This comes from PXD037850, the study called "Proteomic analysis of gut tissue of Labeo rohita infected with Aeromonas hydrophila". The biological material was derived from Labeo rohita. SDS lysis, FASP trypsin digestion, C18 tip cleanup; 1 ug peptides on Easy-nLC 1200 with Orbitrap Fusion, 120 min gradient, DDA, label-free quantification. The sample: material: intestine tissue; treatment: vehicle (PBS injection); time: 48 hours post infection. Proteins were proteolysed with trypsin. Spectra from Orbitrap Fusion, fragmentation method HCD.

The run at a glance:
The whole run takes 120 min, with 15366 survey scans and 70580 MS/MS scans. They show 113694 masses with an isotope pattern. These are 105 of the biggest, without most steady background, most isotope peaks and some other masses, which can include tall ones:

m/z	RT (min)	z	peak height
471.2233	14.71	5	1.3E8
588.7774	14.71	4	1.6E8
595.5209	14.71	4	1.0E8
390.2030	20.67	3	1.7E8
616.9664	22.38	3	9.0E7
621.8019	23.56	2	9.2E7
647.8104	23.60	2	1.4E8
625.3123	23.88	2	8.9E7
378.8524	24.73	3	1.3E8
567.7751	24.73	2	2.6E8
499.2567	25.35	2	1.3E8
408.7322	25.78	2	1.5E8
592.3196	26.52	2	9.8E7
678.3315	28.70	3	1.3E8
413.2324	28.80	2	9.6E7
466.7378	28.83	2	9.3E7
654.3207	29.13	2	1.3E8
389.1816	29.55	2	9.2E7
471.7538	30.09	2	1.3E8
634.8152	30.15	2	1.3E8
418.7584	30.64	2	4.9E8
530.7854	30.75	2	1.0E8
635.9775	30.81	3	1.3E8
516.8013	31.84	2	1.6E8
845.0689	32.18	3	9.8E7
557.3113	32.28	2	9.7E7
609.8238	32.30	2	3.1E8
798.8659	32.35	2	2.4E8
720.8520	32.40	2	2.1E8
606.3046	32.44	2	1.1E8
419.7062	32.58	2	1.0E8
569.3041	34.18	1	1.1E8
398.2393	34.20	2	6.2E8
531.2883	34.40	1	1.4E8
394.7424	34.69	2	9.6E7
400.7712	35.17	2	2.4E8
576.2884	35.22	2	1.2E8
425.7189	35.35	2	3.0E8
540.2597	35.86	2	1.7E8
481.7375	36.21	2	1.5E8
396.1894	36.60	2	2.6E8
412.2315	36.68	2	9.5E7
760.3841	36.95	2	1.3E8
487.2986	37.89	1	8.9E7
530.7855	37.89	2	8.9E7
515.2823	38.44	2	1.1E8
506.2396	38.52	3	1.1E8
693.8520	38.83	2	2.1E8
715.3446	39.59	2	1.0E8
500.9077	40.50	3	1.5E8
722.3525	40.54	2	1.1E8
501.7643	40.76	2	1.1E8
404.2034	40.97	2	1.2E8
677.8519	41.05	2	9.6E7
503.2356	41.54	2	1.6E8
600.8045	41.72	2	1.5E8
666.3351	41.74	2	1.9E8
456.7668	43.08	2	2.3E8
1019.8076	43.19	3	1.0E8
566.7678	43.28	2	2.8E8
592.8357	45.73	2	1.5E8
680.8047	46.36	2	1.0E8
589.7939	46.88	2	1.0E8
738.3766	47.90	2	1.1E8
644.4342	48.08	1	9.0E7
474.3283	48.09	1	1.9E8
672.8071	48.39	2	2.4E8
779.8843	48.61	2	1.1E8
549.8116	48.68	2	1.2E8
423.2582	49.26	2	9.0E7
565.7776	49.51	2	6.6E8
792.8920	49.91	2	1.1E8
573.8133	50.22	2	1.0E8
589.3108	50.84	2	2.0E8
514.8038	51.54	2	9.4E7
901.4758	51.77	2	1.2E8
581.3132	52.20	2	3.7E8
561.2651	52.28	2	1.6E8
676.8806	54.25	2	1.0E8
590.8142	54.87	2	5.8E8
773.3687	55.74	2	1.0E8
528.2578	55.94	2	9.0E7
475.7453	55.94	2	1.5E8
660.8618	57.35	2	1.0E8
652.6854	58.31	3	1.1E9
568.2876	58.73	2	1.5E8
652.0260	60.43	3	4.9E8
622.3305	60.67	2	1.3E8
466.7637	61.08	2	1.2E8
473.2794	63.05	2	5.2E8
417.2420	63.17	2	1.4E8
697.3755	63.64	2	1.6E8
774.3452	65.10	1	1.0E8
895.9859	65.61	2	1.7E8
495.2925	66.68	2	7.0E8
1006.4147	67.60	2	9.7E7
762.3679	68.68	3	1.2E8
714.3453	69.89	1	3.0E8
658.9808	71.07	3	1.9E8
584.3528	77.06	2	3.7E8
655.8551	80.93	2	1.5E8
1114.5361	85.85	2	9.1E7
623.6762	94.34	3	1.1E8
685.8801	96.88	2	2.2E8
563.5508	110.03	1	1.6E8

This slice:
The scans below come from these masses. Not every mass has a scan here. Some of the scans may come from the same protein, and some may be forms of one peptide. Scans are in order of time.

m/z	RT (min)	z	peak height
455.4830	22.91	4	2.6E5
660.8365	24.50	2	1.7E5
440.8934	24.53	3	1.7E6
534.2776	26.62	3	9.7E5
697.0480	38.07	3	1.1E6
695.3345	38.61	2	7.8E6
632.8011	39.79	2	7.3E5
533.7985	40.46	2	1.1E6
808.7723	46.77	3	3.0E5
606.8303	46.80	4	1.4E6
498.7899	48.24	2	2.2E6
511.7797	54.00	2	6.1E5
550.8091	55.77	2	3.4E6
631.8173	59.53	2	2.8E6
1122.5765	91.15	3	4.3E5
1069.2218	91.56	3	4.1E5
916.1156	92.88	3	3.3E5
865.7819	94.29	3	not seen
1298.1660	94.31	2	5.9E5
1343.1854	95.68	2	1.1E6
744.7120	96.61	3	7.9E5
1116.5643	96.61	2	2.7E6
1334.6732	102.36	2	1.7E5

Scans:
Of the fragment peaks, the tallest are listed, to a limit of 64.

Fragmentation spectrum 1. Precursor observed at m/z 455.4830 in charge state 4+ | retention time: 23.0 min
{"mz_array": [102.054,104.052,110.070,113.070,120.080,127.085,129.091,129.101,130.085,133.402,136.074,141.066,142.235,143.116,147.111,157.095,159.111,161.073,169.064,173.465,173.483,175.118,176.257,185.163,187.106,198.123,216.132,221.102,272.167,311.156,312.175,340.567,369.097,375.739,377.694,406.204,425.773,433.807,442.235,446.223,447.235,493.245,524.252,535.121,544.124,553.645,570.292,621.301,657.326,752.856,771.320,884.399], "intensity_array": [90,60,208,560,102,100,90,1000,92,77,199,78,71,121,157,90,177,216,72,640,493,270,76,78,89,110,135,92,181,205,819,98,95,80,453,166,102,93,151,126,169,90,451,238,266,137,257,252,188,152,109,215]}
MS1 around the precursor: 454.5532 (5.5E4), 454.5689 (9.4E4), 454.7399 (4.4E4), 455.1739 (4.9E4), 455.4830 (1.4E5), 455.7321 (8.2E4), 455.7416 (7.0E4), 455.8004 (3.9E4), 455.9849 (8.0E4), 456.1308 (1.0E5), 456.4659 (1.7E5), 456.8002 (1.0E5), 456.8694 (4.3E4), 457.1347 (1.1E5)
Fragment ions:
y1 +R: 175.118
y2 +H: 312.175
y4 +PD: 524.252
y5 +P: 621.301
y5++: 311.156
y13++: 752.856
b2 +VS: 187.106
a2: 159.111
imm(E): 102.054
imm(H): 110.070
Best hit: VSKPGERDDTLPPDHR
Confidence: fairly high, 90%
Protein: a variant or close relative of Calpastatin (H4Q32_019634, A0ABQ8LNR3)

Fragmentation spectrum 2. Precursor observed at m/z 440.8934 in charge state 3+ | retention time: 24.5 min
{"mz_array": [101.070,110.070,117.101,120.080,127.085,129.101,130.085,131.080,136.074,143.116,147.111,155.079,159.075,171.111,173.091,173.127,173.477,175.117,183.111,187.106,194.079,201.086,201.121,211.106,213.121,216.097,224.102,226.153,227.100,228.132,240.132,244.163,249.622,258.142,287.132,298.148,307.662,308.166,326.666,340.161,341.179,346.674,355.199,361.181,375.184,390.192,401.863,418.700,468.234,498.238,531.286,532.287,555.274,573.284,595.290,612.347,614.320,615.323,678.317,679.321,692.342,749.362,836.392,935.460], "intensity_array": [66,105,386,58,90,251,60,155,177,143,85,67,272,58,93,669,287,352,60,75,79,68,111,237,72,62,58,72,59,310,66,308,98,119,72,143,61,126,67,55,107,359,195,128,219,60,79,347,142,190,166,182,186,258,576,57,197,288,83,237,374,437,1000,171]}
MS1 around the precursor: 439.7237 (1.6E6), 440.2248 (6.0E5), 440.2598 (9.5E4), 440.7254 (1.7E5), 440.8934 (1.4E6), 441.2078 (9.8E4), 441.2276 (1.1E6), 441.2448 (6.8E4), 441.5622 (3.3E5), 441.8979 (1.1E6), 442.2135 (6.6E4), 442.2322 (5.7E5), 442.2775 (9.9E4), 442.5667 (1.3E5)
Fragment ions:
y1 +R: 175.117
y3 +AD: 361.181
y4 +H: 498.238
y4++: 249.622
y5 +P: 595.290
y5++: 298.148
y6 +P: 692.342
y6++: 346.674
y7 +G: 749.362
y7++: 375.184
y8 +S: 836.392
y8++: 418.700
y9 +V: 935.460
y9++: 468.234
b2 +VQ: 228.132
b2-NH3: 211.106
b6-NH3: 555.274
int GP-CO: 127.085
int SA-CO: 131.080
int AV-CO: 143.116
int GP: 155.079
int SA: 159.075
int AV: 171.111
int VS: 187.106
int QS: 216.097
int SAV-H2O: 240.132
int SAV: 258.142
int QSA: 287.132
int VSGP: 341.179
imm(Q): 101.070
imm(H): 110.070
Best hit: VQSAVSGPPHADR
Confidence: high, 99%
Protein: Calpastatin (H4Q32_019634, A0ABQ8LNR3)

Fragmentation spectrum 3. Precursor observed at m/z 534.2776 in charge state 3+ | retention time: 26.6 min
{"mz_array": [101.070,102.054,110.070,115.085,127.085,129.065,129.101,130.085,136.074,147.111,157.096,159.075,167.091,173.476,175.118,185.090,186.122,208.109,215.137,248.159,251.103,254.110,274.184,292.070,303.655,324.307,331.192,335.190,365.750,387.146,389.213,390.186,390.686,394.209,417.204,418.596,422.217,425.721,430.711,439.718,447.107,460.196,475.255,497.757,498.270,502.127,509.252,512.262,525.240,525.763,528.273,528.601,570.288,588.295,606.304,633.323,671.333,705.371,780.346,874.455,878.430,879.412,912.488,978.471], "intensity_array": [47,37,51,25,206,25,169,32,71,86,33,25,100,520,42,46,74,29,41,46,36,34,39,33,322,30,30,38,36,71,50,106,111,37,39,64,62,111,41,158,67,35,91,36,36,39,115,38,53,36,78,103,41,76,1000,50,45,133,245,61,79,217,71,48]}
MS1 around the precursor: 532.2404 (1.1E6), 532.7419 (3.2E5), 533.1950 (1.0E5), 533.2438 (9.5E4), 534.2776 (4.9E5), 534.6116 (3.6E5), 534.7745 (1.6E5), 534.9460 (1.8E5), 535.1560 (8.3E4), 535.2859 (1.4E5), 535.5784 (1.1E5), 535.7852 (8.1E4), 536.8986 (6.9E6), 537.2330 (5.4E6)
Fragment ions:
y1 +K: 147.111
y2 +T: 248.159
y3 +S: 335.190
y4 +S: 422.217
y5 +S: 509.252
y6 +P: 606.304
y6++: 303.655
y7 +V: 705.371
y1-H2O: 129.101
y1-NH3: 130.085
y6-H2O: 588.295
b2-H2O: 208.109
b4-NH3: 394.209
b8-NH3: 780.346
b8-H2O++: 390.186
b9-H2O: 878.430
b9-NH3: 879.412
b9-H2O++: 439.718
b10-NH3: 978.471
a1: 101.070
p-H2O+++: 528.273
p-NH3+++: 528.601
int PS-CO: 157.096
int PS: 185.090
int GK: 186.122
int PSSD: 387.146
int PSSST: 460.196
Best hit: QPGKPSSDVVPSSSTK
Confidence: fairly high, 90%
Protein: Calpastatin (H4Q32_019634, A0ABQ8LNR3)

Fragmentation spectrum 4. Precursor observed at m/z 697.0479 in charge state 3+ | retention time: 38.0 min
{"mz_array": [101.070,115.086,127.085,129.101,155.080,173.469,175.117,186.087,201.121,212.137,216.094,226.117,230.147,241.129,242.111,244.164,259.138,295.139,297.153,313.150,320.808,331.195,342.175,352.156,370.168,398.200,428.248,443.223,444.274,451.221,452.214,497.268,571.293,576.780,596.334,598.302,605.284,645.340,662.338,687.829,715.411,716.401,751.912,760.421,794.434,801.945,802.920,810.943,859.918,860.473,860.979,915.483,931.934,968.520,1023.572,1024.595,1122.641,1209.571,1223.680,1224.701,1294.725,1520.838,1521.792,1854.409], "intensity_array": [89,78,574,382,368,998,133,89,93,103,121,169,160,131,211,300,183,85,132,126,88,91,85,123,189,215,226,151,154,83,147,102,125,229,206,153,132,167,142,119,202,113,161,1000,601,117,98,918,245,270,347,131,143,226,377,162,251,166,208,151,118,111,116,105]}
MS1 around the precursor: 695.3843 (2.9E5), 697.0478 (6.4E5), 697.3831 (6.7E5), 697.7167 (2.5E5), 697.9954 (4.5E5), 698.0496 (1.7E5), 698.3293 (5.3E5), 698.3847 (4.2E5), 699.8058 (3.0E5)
Fragment ions:
y2 +PK: 244.164
y3 +S: 331.195
y4 +P: 428.248
y6 +PA: 596.334
y8 +PT: 794.434
y10 +TK: 1023.572
y11 +V: 1122.641
y12 +T: 1223.680
y13 +A: 1294.725
y15++ +PQ: 760.421
y16++ +T: 810.943
y17++ +V: 860.473
b2 +GP: 155.080
b3 +S: 242.111
b4 +Q: 370.168
y1-H2O: 129.101
y15-NH3++: 751.912
y16-H2O++: 801.945
b4-H2O: 352.156
b5-H2O: 451.221
b5-NH3: 452.214
a2: 127.085
a4: 342.175
int VT: 201.121
int TK-H2O: 212.137
int SQ: 216.094
int PQ: 226.117
int TK: 230.147
int PSQ-H2O: 295.139
int PQA: 297.153
int PSQ: 313.150
int TPQA: 398.200
int PQATV: 497.268
imm(Q): 101.070
y17++ iso1: 860.979
Best hit: GPSQVTPQATVTKPTPAPSPK
Confidence: high, 99%
Protein: Calpastatin (H4Q32_019634, A0ABQ8LNR3)

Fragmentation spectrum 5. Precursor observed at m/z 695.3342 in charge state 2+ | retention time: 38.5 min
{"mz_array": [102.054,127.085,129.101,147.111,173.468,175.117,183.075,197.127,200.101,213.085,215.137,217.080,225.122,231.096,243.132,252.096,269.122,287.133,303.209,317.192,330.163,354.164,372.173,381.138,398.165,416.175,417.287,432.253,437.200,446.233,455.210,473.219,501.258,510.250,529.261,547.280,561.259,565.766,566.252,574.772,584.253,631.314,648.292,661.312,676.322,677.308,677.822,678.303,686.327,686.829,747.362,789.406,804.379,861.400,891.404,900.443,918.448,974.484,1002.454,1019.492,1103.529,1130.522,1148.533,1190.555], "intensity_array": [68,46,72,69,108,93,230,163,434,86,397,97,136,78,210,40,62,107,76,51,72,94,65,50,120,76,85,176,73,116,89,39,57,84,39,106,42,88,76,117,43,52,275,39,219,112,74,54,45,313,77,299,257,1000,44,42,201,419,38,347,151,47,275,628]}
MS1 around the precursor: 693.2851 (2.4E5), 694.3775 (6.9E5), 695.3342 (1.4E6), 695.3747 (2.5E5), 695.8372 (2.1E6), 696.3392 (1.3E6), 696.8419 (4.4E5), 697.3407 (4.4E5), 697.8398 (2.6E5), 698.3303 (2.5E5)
Fragment ions:
y1 +R: 175.117
y3 +AA: 317.192
y4 +E: 446.233
y5 +D: 561.259
y6 +S: 648.292
y7 +V: 747.362
y8 +G: 804.379
y9 +G: 861.400
y10 +L: 974.484
y11 +E: 1103.529
y12 +S: 1190.555
b2 +AQ: 200.101
b3 +S: 287.133
b4 +E: 416.175
b5 +L: 529.261
b2-NH3: 183.075
b3-H2O: 269.122
b4-H2O: 398.165
p-H2O++: 686.327
int EL-CO: 215.137
int SE: 217.080
int EL-H2O: 225.122
int EL: 243.132
int SEL: 330.163
imm(E): 102.054
Best hit: AQSELGGVSDEAAR
Confidence: high, 99%
Protein: ATP synthase F(1) complex subunit delta, mitochondrial (ROHU_024938, A0A498MGL5)

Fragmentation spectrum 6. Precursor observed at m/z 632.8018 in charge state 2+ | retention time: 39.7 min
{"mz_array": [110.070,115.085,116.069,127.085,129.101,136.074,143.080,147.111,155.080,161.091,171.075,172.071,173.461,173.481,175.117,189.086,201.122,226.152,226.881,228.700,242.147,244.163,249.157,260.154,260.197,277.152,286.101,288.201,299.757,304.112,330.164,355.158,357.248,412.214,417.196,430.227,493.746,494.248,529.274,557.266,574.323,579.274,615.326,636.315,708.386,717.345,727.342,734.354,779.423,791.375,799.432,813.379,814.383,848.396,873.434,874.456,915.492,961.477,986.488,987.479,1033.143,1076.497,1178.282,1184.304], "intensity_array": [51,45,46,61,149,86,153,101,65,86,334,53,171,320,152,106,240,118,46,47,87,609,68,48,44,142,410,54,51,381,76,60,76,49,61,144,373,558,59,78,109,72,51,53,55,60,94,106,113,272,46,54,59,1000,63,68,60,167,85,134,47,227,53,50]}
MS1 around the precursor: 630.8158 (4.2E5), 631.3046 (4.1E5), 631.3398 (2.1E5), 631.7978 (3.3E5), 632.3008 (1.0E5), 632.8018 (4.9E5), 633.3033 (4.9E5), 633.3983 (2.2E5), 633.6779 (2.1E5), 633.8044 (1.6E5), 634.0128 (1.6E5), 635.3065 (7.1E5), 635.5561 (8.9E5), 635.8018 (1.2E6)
Fragment ions:
y1 +R: 175.117
y2 +I: 288.201
y5 +TAN: 574.323
y6 +C(cam): 734.354
y7 +G: 791.375
y8 +G: 848.396
y9 +L: 961.477
y10 +D: 1076.497
b2 +ST: 189.086
b3 +D: 304.112
b4 +L: 417.196
b2-H2O: 171.075
b3-H2O: 286.101
a2: 161.091
int TDL: 330.164
Best hit: STDLGGC(cam)TANIR
Confidence: high, 99%
Protein: VIP36 (ROHU_023652, A0A498L1L1)

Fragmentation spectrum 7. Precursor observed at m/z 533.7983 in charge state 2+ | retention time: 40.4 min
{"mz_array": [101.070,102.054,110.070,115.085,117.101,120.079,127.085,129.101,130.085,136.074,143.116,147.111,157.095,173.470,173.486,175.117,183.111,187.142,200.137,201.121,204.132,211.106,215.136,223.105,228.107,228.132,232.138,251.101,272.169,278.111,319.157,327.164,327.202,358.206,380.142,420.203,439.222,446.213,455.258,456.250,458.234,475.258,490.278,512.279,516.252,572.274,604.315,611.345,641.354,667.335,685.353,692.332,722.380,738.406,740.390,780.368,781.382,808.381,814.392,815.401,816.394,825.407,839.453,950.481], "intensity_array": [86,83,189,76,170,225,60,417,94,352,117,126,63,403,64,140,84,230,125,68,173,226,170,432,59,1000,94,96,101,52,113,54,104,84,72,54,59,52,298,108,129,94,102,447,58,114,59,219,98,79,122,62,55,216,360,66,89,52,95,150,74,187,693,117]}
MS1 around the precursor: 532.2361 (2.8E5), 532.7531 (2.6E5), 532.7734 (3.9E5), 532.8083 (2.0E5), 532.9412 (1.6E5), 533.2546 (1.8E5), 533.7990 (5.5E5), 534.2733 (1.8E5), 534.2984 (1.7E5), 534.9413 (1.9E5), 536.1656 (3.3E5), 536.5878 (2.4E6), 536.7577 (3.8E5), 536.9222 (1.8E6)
Fragment ions:
y1 +K: 147.111
y2 +G: 204.132
y4 +PG: 358.206
y5 +P: 455.258
y6 +G: 512.279
y7 +V: 611.345
y8 +E: 740.390
y9 +V: 839.453
b2 +VQ: 228.132
b3 +V: 327.202
y1-H2O: 129.101
y1-NH3: 130.085
y8-H2O: 722.380
y10-NH3: 950.481
y10-H2O++: 475.258
b2-NH3: 211.106
b4-NH3: 439.222
a2: 200.137
int VG: 157.095
imm(Q): 101.070
imm(E): 102.054
Best hit: VQVEVGPPGGK
Confidence: high, 99%
Protein: Calpastatin (H4Q32_019634, A0ABQ8LNR3)

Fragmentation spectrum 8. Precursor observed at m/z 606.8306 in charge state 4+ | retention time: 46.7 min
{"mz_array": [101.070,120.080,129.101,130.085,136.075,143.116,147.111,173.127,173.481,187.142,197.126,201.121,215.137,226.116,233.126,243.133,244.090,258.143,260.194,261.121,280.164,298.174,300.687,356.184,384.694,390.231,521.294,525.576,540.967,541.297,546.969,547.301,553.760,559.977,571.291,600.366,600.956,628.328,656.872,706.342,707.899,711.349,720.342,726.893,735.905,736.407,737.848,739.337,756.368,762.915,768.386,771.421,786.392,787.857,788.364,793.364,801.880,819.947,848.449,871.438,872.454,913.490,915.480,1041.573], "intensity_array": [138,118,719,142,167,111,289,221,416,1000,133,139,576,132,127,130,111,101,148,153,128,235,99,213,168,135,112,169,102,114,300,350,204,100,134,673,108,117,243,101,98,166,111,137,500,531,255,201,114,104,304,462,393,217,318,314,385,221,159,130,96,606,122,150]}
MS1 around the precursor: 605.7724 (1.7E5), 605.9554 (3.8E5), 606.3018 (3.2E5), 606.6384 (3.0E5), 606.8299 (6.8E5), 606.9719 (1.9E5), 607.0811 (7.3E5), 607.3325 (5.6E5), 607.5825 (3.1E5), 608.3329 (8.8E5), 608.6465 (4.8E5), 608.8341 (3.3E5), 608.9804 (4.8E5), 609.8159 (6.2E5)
Fragment ions:
y1 +K: 147.111
y3 +KD: 390.231
y5 +PL: 600.366
y5++: 300.687
y8 +PTD: 913.490
y9++ +K: 521.294
y12++ +TAV: 656.872
y14++ +GT: 735.905
y15++ +A: 771.421
y16++ +P: 819.947
y16+++: 546.969
b2 +VP: 197.126
b3 +T: 298.174
b7: 628.328
b9 +TG: 786.392
y1-H2O: 129.101
y1-NH3: 130.085
y14-H2O++: 726.893
y15-NH3++: 762.915
b3-H2O: 280.164
b9-H2O: 768.386
int GPA: 226.116
y16+++ iso1: 547.301
y14++ iso1: 736.407
Best hit: VPTVSSGTGPAGTTAVKPTDPLKDK
Confidence: high, 99%
Protein: Calpastatin (H4Q32_019634, A0ABQ8LNR3)

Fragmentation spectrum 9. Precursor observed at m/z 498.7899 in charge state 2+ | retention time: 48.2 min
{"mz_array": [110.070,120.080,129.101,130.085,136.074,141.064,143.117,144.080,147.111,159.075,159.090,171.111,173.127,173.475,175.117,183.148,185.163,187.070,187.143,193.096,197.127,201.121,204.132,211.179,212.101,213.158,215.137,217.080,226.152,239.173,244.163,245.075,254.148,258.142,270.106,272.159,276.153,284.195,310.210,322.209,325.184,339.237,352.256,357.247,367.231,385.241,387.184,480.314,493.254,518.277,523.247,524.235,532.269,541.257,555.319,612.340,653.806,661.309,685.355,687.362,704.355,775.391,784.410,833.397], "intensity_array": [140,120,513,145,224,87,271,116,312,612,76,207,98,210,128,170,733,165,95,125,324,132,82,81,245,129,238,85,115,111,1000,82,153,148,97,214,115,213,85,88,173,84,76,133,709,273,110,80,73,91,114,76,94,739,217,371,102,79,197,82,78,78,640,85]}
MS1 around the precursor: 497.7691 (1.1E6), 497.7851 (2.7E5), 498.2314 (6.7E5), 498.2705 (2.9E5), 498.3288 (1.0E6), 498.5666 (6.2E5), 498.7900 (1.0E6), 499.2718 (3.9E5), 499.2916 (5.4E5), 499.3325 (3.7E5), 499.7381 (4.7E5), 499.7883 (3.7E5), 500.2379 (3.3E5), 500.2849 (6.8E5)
Fragment ions:
y1 +K: 147.111
y2 +P: 244.163
y6: 687.362
y7 +P: 784.410
b2 +VI: 213.158
b3 +P: 310.210
y1-H2O: 129.101
y1-NH3: 130.085
y2-H2O: 226.152
a2: 185.163
int IPN: 325.184
int PNLTD: 541.257
Best hit: VIPNLTDPK
Confidence: high, 98%
Protein: Calpastatin (H4Q32_019634, A0ABQ8LNR3)

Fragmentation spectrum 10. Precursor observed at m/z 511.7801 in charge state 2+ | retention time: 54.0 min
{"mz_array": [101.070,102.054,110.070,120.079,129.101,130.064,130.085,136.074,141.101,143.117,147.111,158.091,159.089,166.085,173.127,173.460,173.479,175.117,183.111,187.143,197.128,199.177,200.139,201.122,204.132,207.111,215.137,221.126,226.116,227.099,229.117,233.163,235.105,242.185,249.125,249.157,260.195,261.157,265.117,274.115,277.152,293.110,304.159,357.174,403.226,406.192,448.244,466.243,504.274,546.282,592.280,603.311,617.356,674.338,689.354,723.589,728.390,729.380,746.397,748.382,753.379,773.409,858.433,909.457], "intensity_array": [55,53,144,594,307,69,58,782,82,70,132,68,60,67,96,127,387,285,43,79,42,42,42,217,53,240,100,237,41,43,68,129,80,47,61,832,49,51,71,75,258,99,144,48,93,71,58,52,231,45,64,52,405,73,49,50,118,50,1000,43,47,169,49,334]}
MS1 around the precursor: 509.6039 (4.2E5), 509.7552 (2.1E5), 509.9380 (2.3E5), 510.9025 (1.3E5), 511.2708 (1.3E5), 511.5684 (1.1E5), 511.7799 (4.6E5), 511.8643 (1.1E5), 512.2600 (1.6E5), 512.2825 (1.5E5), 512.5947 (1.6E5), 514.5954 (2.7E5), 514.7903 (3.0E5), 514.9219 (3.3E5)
Fragment ions:
y1 +R: 175.117
y2 +E: 304.159
y3 +V: 403.226
y4 +T: 504.274
y5 +L: 617.356
y6 +E: 746.397
y7 +Y: 909.457
b2 +LY: 277.152
b3 +E: 406.192
y1-NH3: 158.091
y6-H2O: 728.390
a2: 249.157
int TV-CO: 173.127
int TV-H2O: 183.111
int LT-CO: 187.143
int LT-H2O: 197.128
int TV: 201.122
int LT: 215.137
int VE: 229.117
int YE-CO: 265.117
int YE: 293.110
imm(E): 102.054
imm(Y): 136.074
Best hit: LYELTVER
Confidence: high, 99%
Protein: VIP36 (ROHU_023652, A0A498L1L1)

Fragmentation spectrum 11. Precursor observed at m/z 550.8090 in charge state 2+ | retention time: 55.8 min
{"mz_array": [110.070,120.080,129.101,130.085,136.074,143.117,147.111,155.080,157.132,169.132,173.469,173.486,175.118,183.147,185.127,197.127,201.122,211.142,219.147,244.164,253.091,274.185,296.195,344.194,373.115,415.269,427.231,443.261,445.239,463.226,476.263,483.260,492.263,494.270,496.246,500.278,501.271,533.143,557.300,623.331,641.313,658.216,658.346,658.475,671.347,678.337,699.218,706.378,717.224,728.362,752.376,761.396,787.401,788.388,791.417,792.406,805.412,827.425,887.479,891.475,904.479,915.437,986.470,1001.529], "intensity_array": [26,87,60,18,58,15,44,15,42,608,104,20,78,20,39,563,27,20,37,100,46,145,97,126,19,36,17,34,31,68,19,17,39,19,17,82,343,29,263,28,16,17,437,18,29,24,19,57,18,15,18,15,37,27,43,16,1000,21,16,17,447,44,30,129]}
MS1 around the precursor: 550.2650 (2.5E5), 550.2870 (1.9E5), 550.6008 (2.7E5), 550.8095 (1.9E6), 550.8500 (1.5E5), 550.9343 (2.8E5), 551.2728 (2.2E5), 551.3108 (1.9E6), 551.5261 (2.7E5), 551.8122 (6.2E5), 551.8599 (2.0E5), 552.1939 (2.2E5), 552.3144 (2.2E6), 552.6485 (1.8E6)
Fragment ions:
y1 +R: 175.118
y2 +V: 274.185
y4 +PE: 500.278
y5 +G: 557.300
y6 +T: 658.346
y7 +F: 805.412
y8 +V: 904.479
y9 +P: 1001.529
y9++: 501.271
b2 +VP: 197.127
b3 +V: 296.195
b4 +F: 443.261
b8: 827.425
y7-H2O: 787.401
y7-NH3: 788.388
y9-H2O++: 492.263
a2: 169.132
a4: 415.269
int GP: 155.080
int PVF: 344.194
int PVFT: 445.239
imm(F): 120.080
Best hit: VPVFTGPEVR
Confidence: high, 99%
Protein: Calpastatin (H4Q32_019634, A0ABQ8LNR3)

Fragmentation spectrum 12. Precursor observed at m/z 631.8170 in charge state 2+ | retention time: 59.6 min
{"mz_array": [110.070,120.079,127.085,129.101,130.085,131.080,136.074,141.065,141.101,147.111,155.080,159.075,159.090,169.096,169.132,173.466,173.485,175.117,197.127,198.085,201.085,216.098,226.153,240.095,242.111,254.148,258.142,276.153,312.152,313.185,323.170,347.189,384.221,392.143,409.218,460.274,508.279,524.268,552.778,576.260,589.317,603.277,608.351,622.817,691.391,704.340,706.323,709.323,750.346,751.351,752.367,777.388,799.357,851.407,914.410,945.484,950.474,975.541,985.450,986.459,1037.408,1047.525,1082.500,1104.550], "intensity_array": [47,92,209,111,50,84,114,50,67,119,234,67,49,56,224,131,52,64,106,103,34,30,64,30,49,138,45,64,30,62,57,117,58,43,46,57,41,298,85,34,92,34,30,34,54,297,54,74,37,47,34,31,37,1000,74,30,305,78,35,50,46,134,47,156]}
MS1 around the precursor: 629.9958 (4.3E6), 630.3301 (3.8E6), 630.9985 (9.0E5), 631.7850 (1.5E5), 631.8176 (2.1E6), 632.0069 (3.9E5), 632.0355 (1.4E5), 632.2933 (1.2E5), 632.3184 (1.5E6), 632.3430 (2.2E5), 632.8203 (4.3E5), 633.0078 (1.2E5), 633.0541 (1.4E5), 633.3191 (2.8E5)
Fragment ions:
y1 +K: 147.111
y2 +E: 276.153
y3 +A: 347.189
y4 +L: 460.274
y5 +E: 589.317
y6 +D: 704.340
y7 +F: 851.407
y8 +V: 950.474
y9 +P: 1047.525
y9++: 524.268
y10 +G: 1104.550
y10++: 552.778
b2 +AS: 159.075
b3 +G: 216.098
y1-H2O: 129.101
y1-NH3: 130.085
y2-H2O: 258.142
b2-H2O: 141.065
b3-H2O: 198.085
a2: 131.080
int GP-CO: 127.085
int GP: 155.080
int PV-CO: 169.132
int PV: 197.127
int AE: 201.085
int SGP: 242.111
int GPV: 254.148
int FDE: 392.143
imm(F): 120.079
Best hit: ASGPVFDELAEK
Confidence: high, 99%
Protein: Calpastatin (H4Q32_019634, A0ABQ8LNR3)

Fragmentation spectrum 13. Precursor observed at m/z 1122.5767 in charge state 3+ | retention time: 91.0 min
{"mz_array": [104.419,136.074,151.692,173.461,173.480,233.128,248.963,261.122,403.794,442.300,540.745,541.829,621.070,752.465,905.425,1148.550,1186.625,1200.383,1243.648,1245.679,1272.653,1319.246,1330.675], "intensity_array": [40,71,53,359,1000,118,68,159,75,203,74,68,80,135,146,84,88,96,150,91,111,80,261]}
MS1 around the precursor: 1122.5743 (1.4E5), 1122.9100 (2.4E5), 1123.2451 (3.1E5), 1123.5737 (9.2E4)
Fragment ions:
y4: 442.300
y8: 752.465
y12: 1186.625
y13 +G: 1243.648
y14 +S: 1330.675
b2 +YP: 261.122
b17++: 905.425
a2: 233.128
imm(Y): 136.074
Best hit: YPPPPKEPSLSSDDALDILSGGFTEPAAAPVVK
Confidence: low, 60%
Protein: Calpastatin (H4Q32_019634, A0ABQ8LNR3), if the peptide is right

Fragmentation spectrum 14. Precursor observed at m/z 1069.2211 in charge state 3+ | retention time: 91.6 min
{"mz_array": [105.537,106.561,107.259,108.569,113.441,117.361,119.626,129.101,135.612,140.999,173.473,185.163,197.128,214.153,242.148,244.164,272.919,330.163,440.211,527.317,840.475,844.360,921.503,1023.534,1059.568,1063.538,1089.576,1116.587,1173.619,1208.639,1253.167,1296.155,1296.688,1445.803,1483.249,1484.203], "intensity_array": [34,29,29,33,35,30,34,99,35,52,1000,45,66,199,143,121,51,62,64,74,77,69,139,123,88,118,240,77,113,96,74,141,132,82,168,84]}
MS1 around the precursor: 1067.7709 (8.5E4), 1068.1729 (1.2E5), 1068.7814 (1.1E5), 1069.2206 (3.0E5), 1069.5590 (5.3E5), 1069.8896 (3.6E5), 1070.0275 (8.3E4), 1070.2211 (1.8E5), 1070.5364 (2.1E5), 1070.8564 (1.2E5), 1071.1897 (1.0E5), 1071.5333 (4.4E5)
Fragment ions:
y2 +PK: 244.164
y5 +PVS: 527.317
y9: 921.503
y11 +PA: 1089.576
y14 +DIK: 1445.803
y20++: 1023.534
y22++ +DA: 1116.587
y24++ +AL: 1208.639
b2 +QL: 242.148
y1-H2O: 129.101
b4-H2O: 440.211
b9-NH3: 844.360
b26-NH3++: 1296.155
a2: 214.153
p-NH3+++: 1063.538
int LSE: 330.163
Best hit: QLSEGTSSALDALSDTLADIKPAPEPAPVSPK
Confidence: fairly high, 90%
Protein: Calpastatin (H4Q32_019634, A0ABQ8LNR3)

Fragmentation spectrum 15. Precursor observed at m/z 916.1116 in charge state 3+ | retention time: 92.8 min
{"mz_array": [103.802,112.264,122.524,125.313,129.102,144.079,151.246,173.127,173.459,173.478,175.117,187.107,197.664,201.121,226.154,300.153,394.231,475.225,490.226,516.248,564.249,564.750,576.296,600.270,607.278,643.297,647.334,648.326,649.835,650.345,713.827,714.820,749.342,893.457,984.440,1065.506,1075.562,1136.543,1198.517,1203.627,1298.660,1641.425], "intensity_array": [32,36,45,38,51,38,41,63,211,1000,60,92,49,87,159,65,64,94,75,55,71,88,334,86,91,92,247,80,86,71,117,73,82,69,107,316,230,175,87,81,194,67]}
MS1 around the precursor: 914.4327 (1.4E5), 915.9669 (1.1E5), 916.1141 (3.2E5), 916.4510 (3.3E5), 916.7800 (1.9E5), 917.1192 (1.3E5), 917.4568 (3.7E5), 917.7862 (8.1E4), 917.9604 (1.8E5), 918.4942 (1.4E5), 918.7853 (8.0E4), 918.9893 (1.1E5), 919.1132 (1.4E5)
Fragment ions:
y6: 576.296
y7 +A: 647.334
y9 +FV: 893.457
y11 +GD: 1065.506
y12 +A: 1136.543
b10++: 564.249
b11 +A: 1198.517
b13++ +LD: 713.827
b14++ +A: 749.342
y1-H2O: 129.102
a2: 187.107
int DLA: 300.153
b10++ iso1: 564.750
Best hit: DVPKPSDC(cam)DLALDALAGDFVAPSSASK
Confidence: fairly high, 90%
Protein: a variant or close relative of Calpastatin (H4Q32_019634, A0ABQ8LNR3)

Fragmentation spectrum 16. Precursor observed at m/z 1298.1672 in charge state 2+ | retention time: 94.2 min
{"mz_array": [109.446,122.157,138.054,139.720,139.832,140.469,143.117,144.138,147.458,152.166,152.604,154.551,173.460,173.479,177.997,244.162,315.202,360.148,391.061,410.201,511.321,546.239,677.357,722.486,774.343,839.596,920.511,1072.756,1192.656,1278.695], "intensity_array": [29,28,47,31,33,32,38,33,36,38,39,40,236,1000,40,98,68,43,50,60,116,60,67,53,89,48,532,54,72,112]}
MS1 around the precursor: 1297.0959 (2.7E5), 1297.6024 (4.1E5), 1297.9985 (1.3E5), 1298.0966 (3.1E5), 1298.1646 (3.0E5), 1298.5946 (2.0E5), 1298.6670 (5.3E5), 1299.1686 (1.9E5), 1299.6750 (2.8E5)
Fragment ions:
y2 +PK: 244.162
y3 +A: 315.202
y5 +PV: 511.321
y9: 920.511
y13: 1278.695
b5: 546.239
b7 +LD: 774.343
int PPSQ: 410.201
Best hit: VSTEELDPFDALSGTLPPSQPVAPK
Confidence: fairly high, 90%
Protein: Calpastatin (H4Q32_019634, A0ABQ8LNR3)

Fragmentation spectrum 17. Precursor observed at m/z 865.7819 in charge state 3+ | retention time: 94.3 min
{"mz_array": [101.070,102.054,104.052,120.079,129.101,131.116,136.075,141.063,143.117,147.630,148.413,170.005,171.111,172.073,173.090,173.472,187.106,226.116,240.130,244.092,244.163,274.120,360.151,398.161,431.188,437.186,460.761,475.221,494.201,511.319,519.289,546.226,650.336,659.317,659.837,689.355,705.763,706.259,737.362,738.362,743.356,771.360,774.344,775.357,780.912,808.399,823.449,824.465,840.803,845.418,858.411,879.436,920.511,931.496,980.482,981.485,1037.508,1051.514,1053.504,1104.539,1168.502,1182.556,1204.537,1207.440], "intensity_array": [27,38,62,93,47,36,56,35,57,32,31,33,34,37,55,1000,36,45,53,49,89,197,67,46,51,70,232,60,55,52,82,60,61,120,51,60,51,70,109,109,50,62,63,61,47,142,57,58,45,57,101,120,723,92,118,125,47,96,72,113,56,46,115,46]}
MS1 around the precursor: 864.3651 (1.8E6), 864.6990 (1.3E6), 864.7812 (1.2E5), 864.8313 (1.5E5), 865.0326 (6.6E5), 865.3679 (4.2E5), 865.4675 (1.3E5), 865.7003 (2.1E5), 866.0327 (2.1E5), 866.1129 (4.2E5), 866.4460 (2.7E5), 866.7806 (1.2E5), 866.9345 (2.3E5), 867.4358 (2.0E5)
Same neutral mass as scan 16, at another charge and at about the same time. Recurring here: that scan's b7, y2, y5 and y9.
Fragment ions:
y2 +PK: 244.163
y5 +PVA: 511.319
y9: 920.511
y9++: 460.761
b2 +VS: 187.106
b6: 659.317
b7 +D: 774.344
y1-H2O: 129.101
y16-NH3++: 780.912
int DPF: 360.151
int PFDA: 431.188
imm(Q): 101.070
imm(E): 102.054
imm(F): 120.079
Best hit: VSTEELDPFDALSGTLPPSQPVAPK
Confidence: fairly high, 90%
Protein: Calpastatin (H4Q32_019634, A0ABQ8LNR3)

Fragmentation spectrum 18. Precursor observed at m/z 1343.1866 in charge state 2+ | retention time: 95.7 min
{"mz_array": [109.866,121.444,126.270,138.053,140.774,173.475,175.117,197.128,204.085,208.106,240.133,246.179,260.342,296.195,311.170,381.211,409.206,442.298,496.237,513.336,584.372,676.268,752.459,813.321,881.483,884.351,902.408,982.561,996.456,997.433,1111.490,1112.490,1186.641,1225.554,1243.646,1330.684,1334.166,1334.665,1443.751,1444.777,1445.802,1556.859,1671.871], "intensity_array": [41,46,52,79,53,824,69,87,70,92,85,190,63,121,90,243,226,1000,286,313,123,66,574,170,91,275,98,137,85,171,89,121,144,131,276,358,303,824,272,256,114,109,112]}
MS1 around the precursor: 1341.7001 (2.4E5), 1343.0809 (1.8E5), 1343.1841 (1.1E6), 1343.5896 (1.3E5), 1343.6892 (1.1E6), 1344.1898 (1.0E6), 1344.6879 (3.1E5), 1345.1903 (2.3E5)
Fragment ions:
y2 +VK: 246.179
y4 +PV: 442.298
y5 +A: 513.336
y6 +A: 584.372
y8 +PA: 752.459
y10 +TE: 982.561
y12 +GF: 1186.641
y13 +G: 1243.646
y14 +S: 1330.684
y15 +L: 1443.751
y16 +I: 1556.859
y17 +D: 1671.871
b2-H2O: 208.106
b4-NH3: 409.206
b5-NH3: 496.237
b8-NH3: 813.321
b9-NH3: 884.351
b10-H2O: 996.456
b10-NH3: 997.433
b11-H2O: 1111.490
b12-NH3: 1225.554
p-H2O++: 1334.166
p-NH3++: 1334.665
int PV: 197.128
int PAA: 240.133
int PVV: 296.195
int PAAA: 311.170
b11-H2O iso1: 1112.490
Best hit: QPSLSSDDALDILSGGFTEPAAAPVVK
Confidence: fairly high, 90%
Protein: Calpastatin (H4Q32_019634, A0ABQ8LNR3)

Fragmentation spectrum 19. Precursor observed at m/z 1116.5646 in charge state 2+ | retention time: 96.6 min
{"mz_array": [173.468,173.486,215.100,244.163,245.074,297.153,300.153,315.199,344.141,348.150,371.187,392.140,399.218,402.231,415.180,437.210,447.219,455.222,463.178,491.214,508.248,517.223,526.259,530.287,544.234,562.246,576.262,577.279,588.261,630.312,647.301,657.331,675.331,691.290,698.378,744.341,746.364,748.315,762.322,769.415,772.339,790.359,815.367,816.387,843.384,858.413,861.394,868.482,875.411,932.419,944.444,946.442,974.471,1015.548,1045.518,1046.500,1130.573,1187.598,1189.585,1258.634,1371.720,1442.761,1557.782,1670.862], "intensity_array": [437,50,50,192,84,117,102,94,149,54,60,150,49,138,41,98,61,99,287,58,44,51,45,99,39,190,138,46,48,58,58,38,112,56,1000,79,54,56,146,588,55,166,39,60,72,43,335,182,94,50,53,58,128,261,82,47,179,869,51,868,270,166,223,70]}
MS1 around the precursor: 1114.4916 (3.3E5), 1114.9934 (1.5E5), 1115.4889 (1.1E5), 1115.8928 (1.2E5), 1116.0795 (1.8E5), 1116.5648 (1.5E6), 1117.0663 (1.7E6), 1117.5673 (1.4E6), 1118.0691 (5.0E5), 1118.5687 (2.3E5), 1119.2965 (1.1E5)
Fragment ions:
y2 +PK: 244.163
y3 +A: 315.199
y4 +S: 402.231
y5 +Q: 530.287
y7 +PA: 698.378
y8 +A: 769.415
y9 +V: 868.482
y10 +F: 1015.548
y11 +D: 1130.573
y12 +G: 1187.598
y13 +A: 1258.634
y14 +L: 1371.720
y15 +A: 1442.761
y16 +D: 1557.782
y17 +L: 1670.862
b2 +VD: 215.100
b3 +E: 344.141
b4 +F: 491.214
b5 +A: 562.246
b6 +L: 675.331
b7 +D: 790.359
b8 +A: 861.394
b9 +L: 974.471
b10 +A: 1045.518
b5-H2O: 544.234
b7-H2O: 772.339
b8-H2O: 843.384
int DE: 245.074
int PAQ: 297.153
int ALD: 300.153
int EFA: 348.150
int ALDA: 371.187
int DEF: 392.140
int FALD: 447.219
int PAQSA: 455.222
int DEFA: 463.178
Best hit: VDEFALDALAGDFVAPAQSAPK
Confidence: high, 99%
Protein: Calpastatin (H4Q32_019634, A0ABQ8LNR3)

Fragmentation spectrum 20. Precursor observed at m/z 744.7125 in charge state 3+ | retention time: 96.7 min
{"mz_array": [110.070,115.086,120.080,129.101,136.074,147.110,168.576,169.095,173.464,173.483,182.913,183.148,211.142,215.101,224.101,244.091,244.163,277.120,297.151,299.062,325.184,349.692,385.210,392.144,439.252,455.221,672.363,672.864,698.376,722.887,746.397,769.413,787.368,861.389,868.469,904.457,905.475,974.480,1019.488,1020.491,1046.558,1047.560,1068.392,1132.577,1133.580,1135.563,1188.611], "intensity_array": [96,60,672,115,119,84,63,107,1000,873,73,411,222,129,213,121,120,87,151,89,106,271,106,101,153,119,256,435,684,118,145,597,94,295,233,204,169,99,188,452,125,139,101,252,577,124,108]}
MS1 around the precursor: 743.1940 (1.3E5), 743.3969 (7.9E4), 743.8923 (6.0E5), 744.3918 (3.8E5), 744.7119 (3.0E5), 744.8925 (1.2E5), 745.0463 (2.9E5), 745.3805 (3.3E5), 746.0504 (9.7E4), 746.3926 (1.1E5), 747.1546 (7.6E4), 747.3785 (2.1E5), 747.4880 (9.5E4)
The same neutral mass as scan 19, in a different charge state and at about the same time. Recurring here: scan 19's b2, b8, b9, y2, y7 and y8.
Fragment ions:
y1 +K: 147.110
y2 +P: 244.163
y7: 698.376
y7++: 349.692
y8 +A: 769.413
y8++: 385.210
b2 +VD: 215.101
b8: 861.389
b9 +L: 974.480
y1-H2O: 129.101
int AGD: 244.091
int PAQ: 297.151
int DEF: 392.144
int PAQSA: 455.221
imm(F): 120.080
Best hit: VDEFALDALAGDFVAPAQSAPK
Confidence: fairly high, 90%
Protein: Calpastatin (H4Q32_019634, A0ABQ8LNR3)

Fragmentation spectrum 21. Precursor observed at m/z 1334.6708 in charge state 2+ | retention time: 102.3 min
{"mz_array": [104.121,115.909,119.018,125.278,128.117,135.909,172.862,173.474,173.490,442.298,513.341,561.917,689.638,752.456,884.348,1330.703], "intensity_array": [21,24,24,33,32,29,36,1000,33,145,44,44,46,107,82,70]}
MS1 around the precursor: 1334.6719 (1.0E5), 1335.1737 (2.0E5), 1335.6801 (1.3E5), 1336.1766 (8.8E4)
Relative to scan 18, this peptide measures about 17.03 Da lighter. Recurring here: scan 18's y4, y5, y8 and y14.
Fragment ions:
y4: 442.298
y5 +A: 513.341
y8 +PAA: 752.456
y14: 1330.703
b9: 884.348
Best hit: (pyro)-QPSLSSDDALDILSGGFTEPAAAPVVK
Confidence: low, 60%
Protein: Calpastatin (H4Q32_019634, A0ABQ8LNR3), if the peptide is right

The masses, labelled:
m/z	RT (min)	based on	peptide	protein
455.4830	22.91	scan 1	VSKPGERDDTLPPDHR	a variant or close relative of Calpastatin (A0ABQ8LNR3)
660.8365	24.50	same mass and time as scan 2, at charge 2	VQSAVSGPPHADR	Calpastatin (A0ABQ8LNR3)
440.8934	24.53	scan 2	VQSAVSGPPHADR	Calpastatin (A0ABQ8LNR3)
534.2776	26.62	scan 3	QPGKPSSDVVPSSSTK	Calpastatin (A0ABQ8LNR3)
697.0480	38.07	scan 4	GPSQVTPQATVTKPTPAPSPK	Calpastatin (A0ABQ8LNR3)
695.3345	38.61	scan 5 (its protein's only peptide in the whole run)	AQSELGGVSDEAAR	ATP synthase F(1) complex subunit delta, mitochondrial (A0A498MGL5) (rests on one peptide)
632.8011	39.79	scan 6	STDLGGC(cam)TANIR	VIP36 (A0A498L1L1)
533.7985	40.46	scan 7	VQVEVGPPGGK	Calpastatin (A0ABQ8LNR3)
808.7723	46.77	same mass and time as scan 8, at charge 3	VPTVSSGTGPAGTTAVKPTDPLKDK	Calpastatin (A0ABQ8LNR3)
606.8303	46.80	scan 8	VPTVSSGTGPAGTTAVKPTDPLKDK	Calpastatin (A0ABQ8LNR3)
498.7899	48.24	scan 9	VIPNLTDPK	Calpastatin (A0ABQ8LNR3)
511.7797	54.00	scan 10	LYELTVER	VIP36 (A0A498L1L1)
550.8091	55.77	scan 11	VPVFTGPEVR	Calpastatin (A0ABQ8LNR3)
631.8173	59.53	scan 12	ASGPVFDELAEK	Calpastatin (A0ABQ8LNR3)
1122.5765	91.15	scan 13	YPPPPKEPSLSSDDALDILSGGFTEPAAAPVVK (uncertain)	Calpastatin (A0ABQ8LNR3), if the peptide is right
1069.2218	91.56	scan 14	QLSEGTSSALDALSDTLADIKPAPEPAPVSPK	Calpastatin (A0ABQ8LNR3)
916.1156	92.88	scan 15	DVPKPSDC(cam)DLALDALAGDFVAPSSASK	a variant or close relative of Calpastatin (A0ABQ8LNR3)
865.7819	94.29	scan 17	VSTEELDPFDALSGTLPPSQPVAPK	Calpastatin (A0ABQ8LNR3)
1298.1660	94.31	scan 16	VSTEELDPFDALSGTLPPSQPVAPK	Calpastatin (A0ABQ8LNR3)
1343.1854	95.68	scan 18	QPSLSSDDALDILSGGFTEPAAAPVVK	Calpastatin (A0ABQ8LNR3)
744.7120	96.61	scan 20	VDEFALDALAGDFVAPAQSAPK	Calpastatin (A0ABQ8LNR3)
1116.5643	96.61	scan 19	VDEFALDALAGDFVAPAQSAPK	Calpastatin (A0ABQ8LNR3)
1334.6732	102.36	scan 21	(pyro)-QPSLSSDDALDILSGGFTEPAAAPVVK (uncertain)	Calpastatin (A0ABQ8LNR3), if the peptide is right

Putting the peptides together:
- Scans 1, 2, 3, 4, 7, 8, 9, 11, 12, 14, 15, 16, 17, 18, 19 and 20: 14 peptides of Calpastatin (H4Q32_019634, A0ABQ8LNR3) or of its close relatives. Scans 13 and 21 may belong here too.
- Scans 6 and 10: 2 peptides of VIP36 (ROHU_023652, A0A498L1L1). These scans cover residues 120-131 and 193-200 of its 270 residues.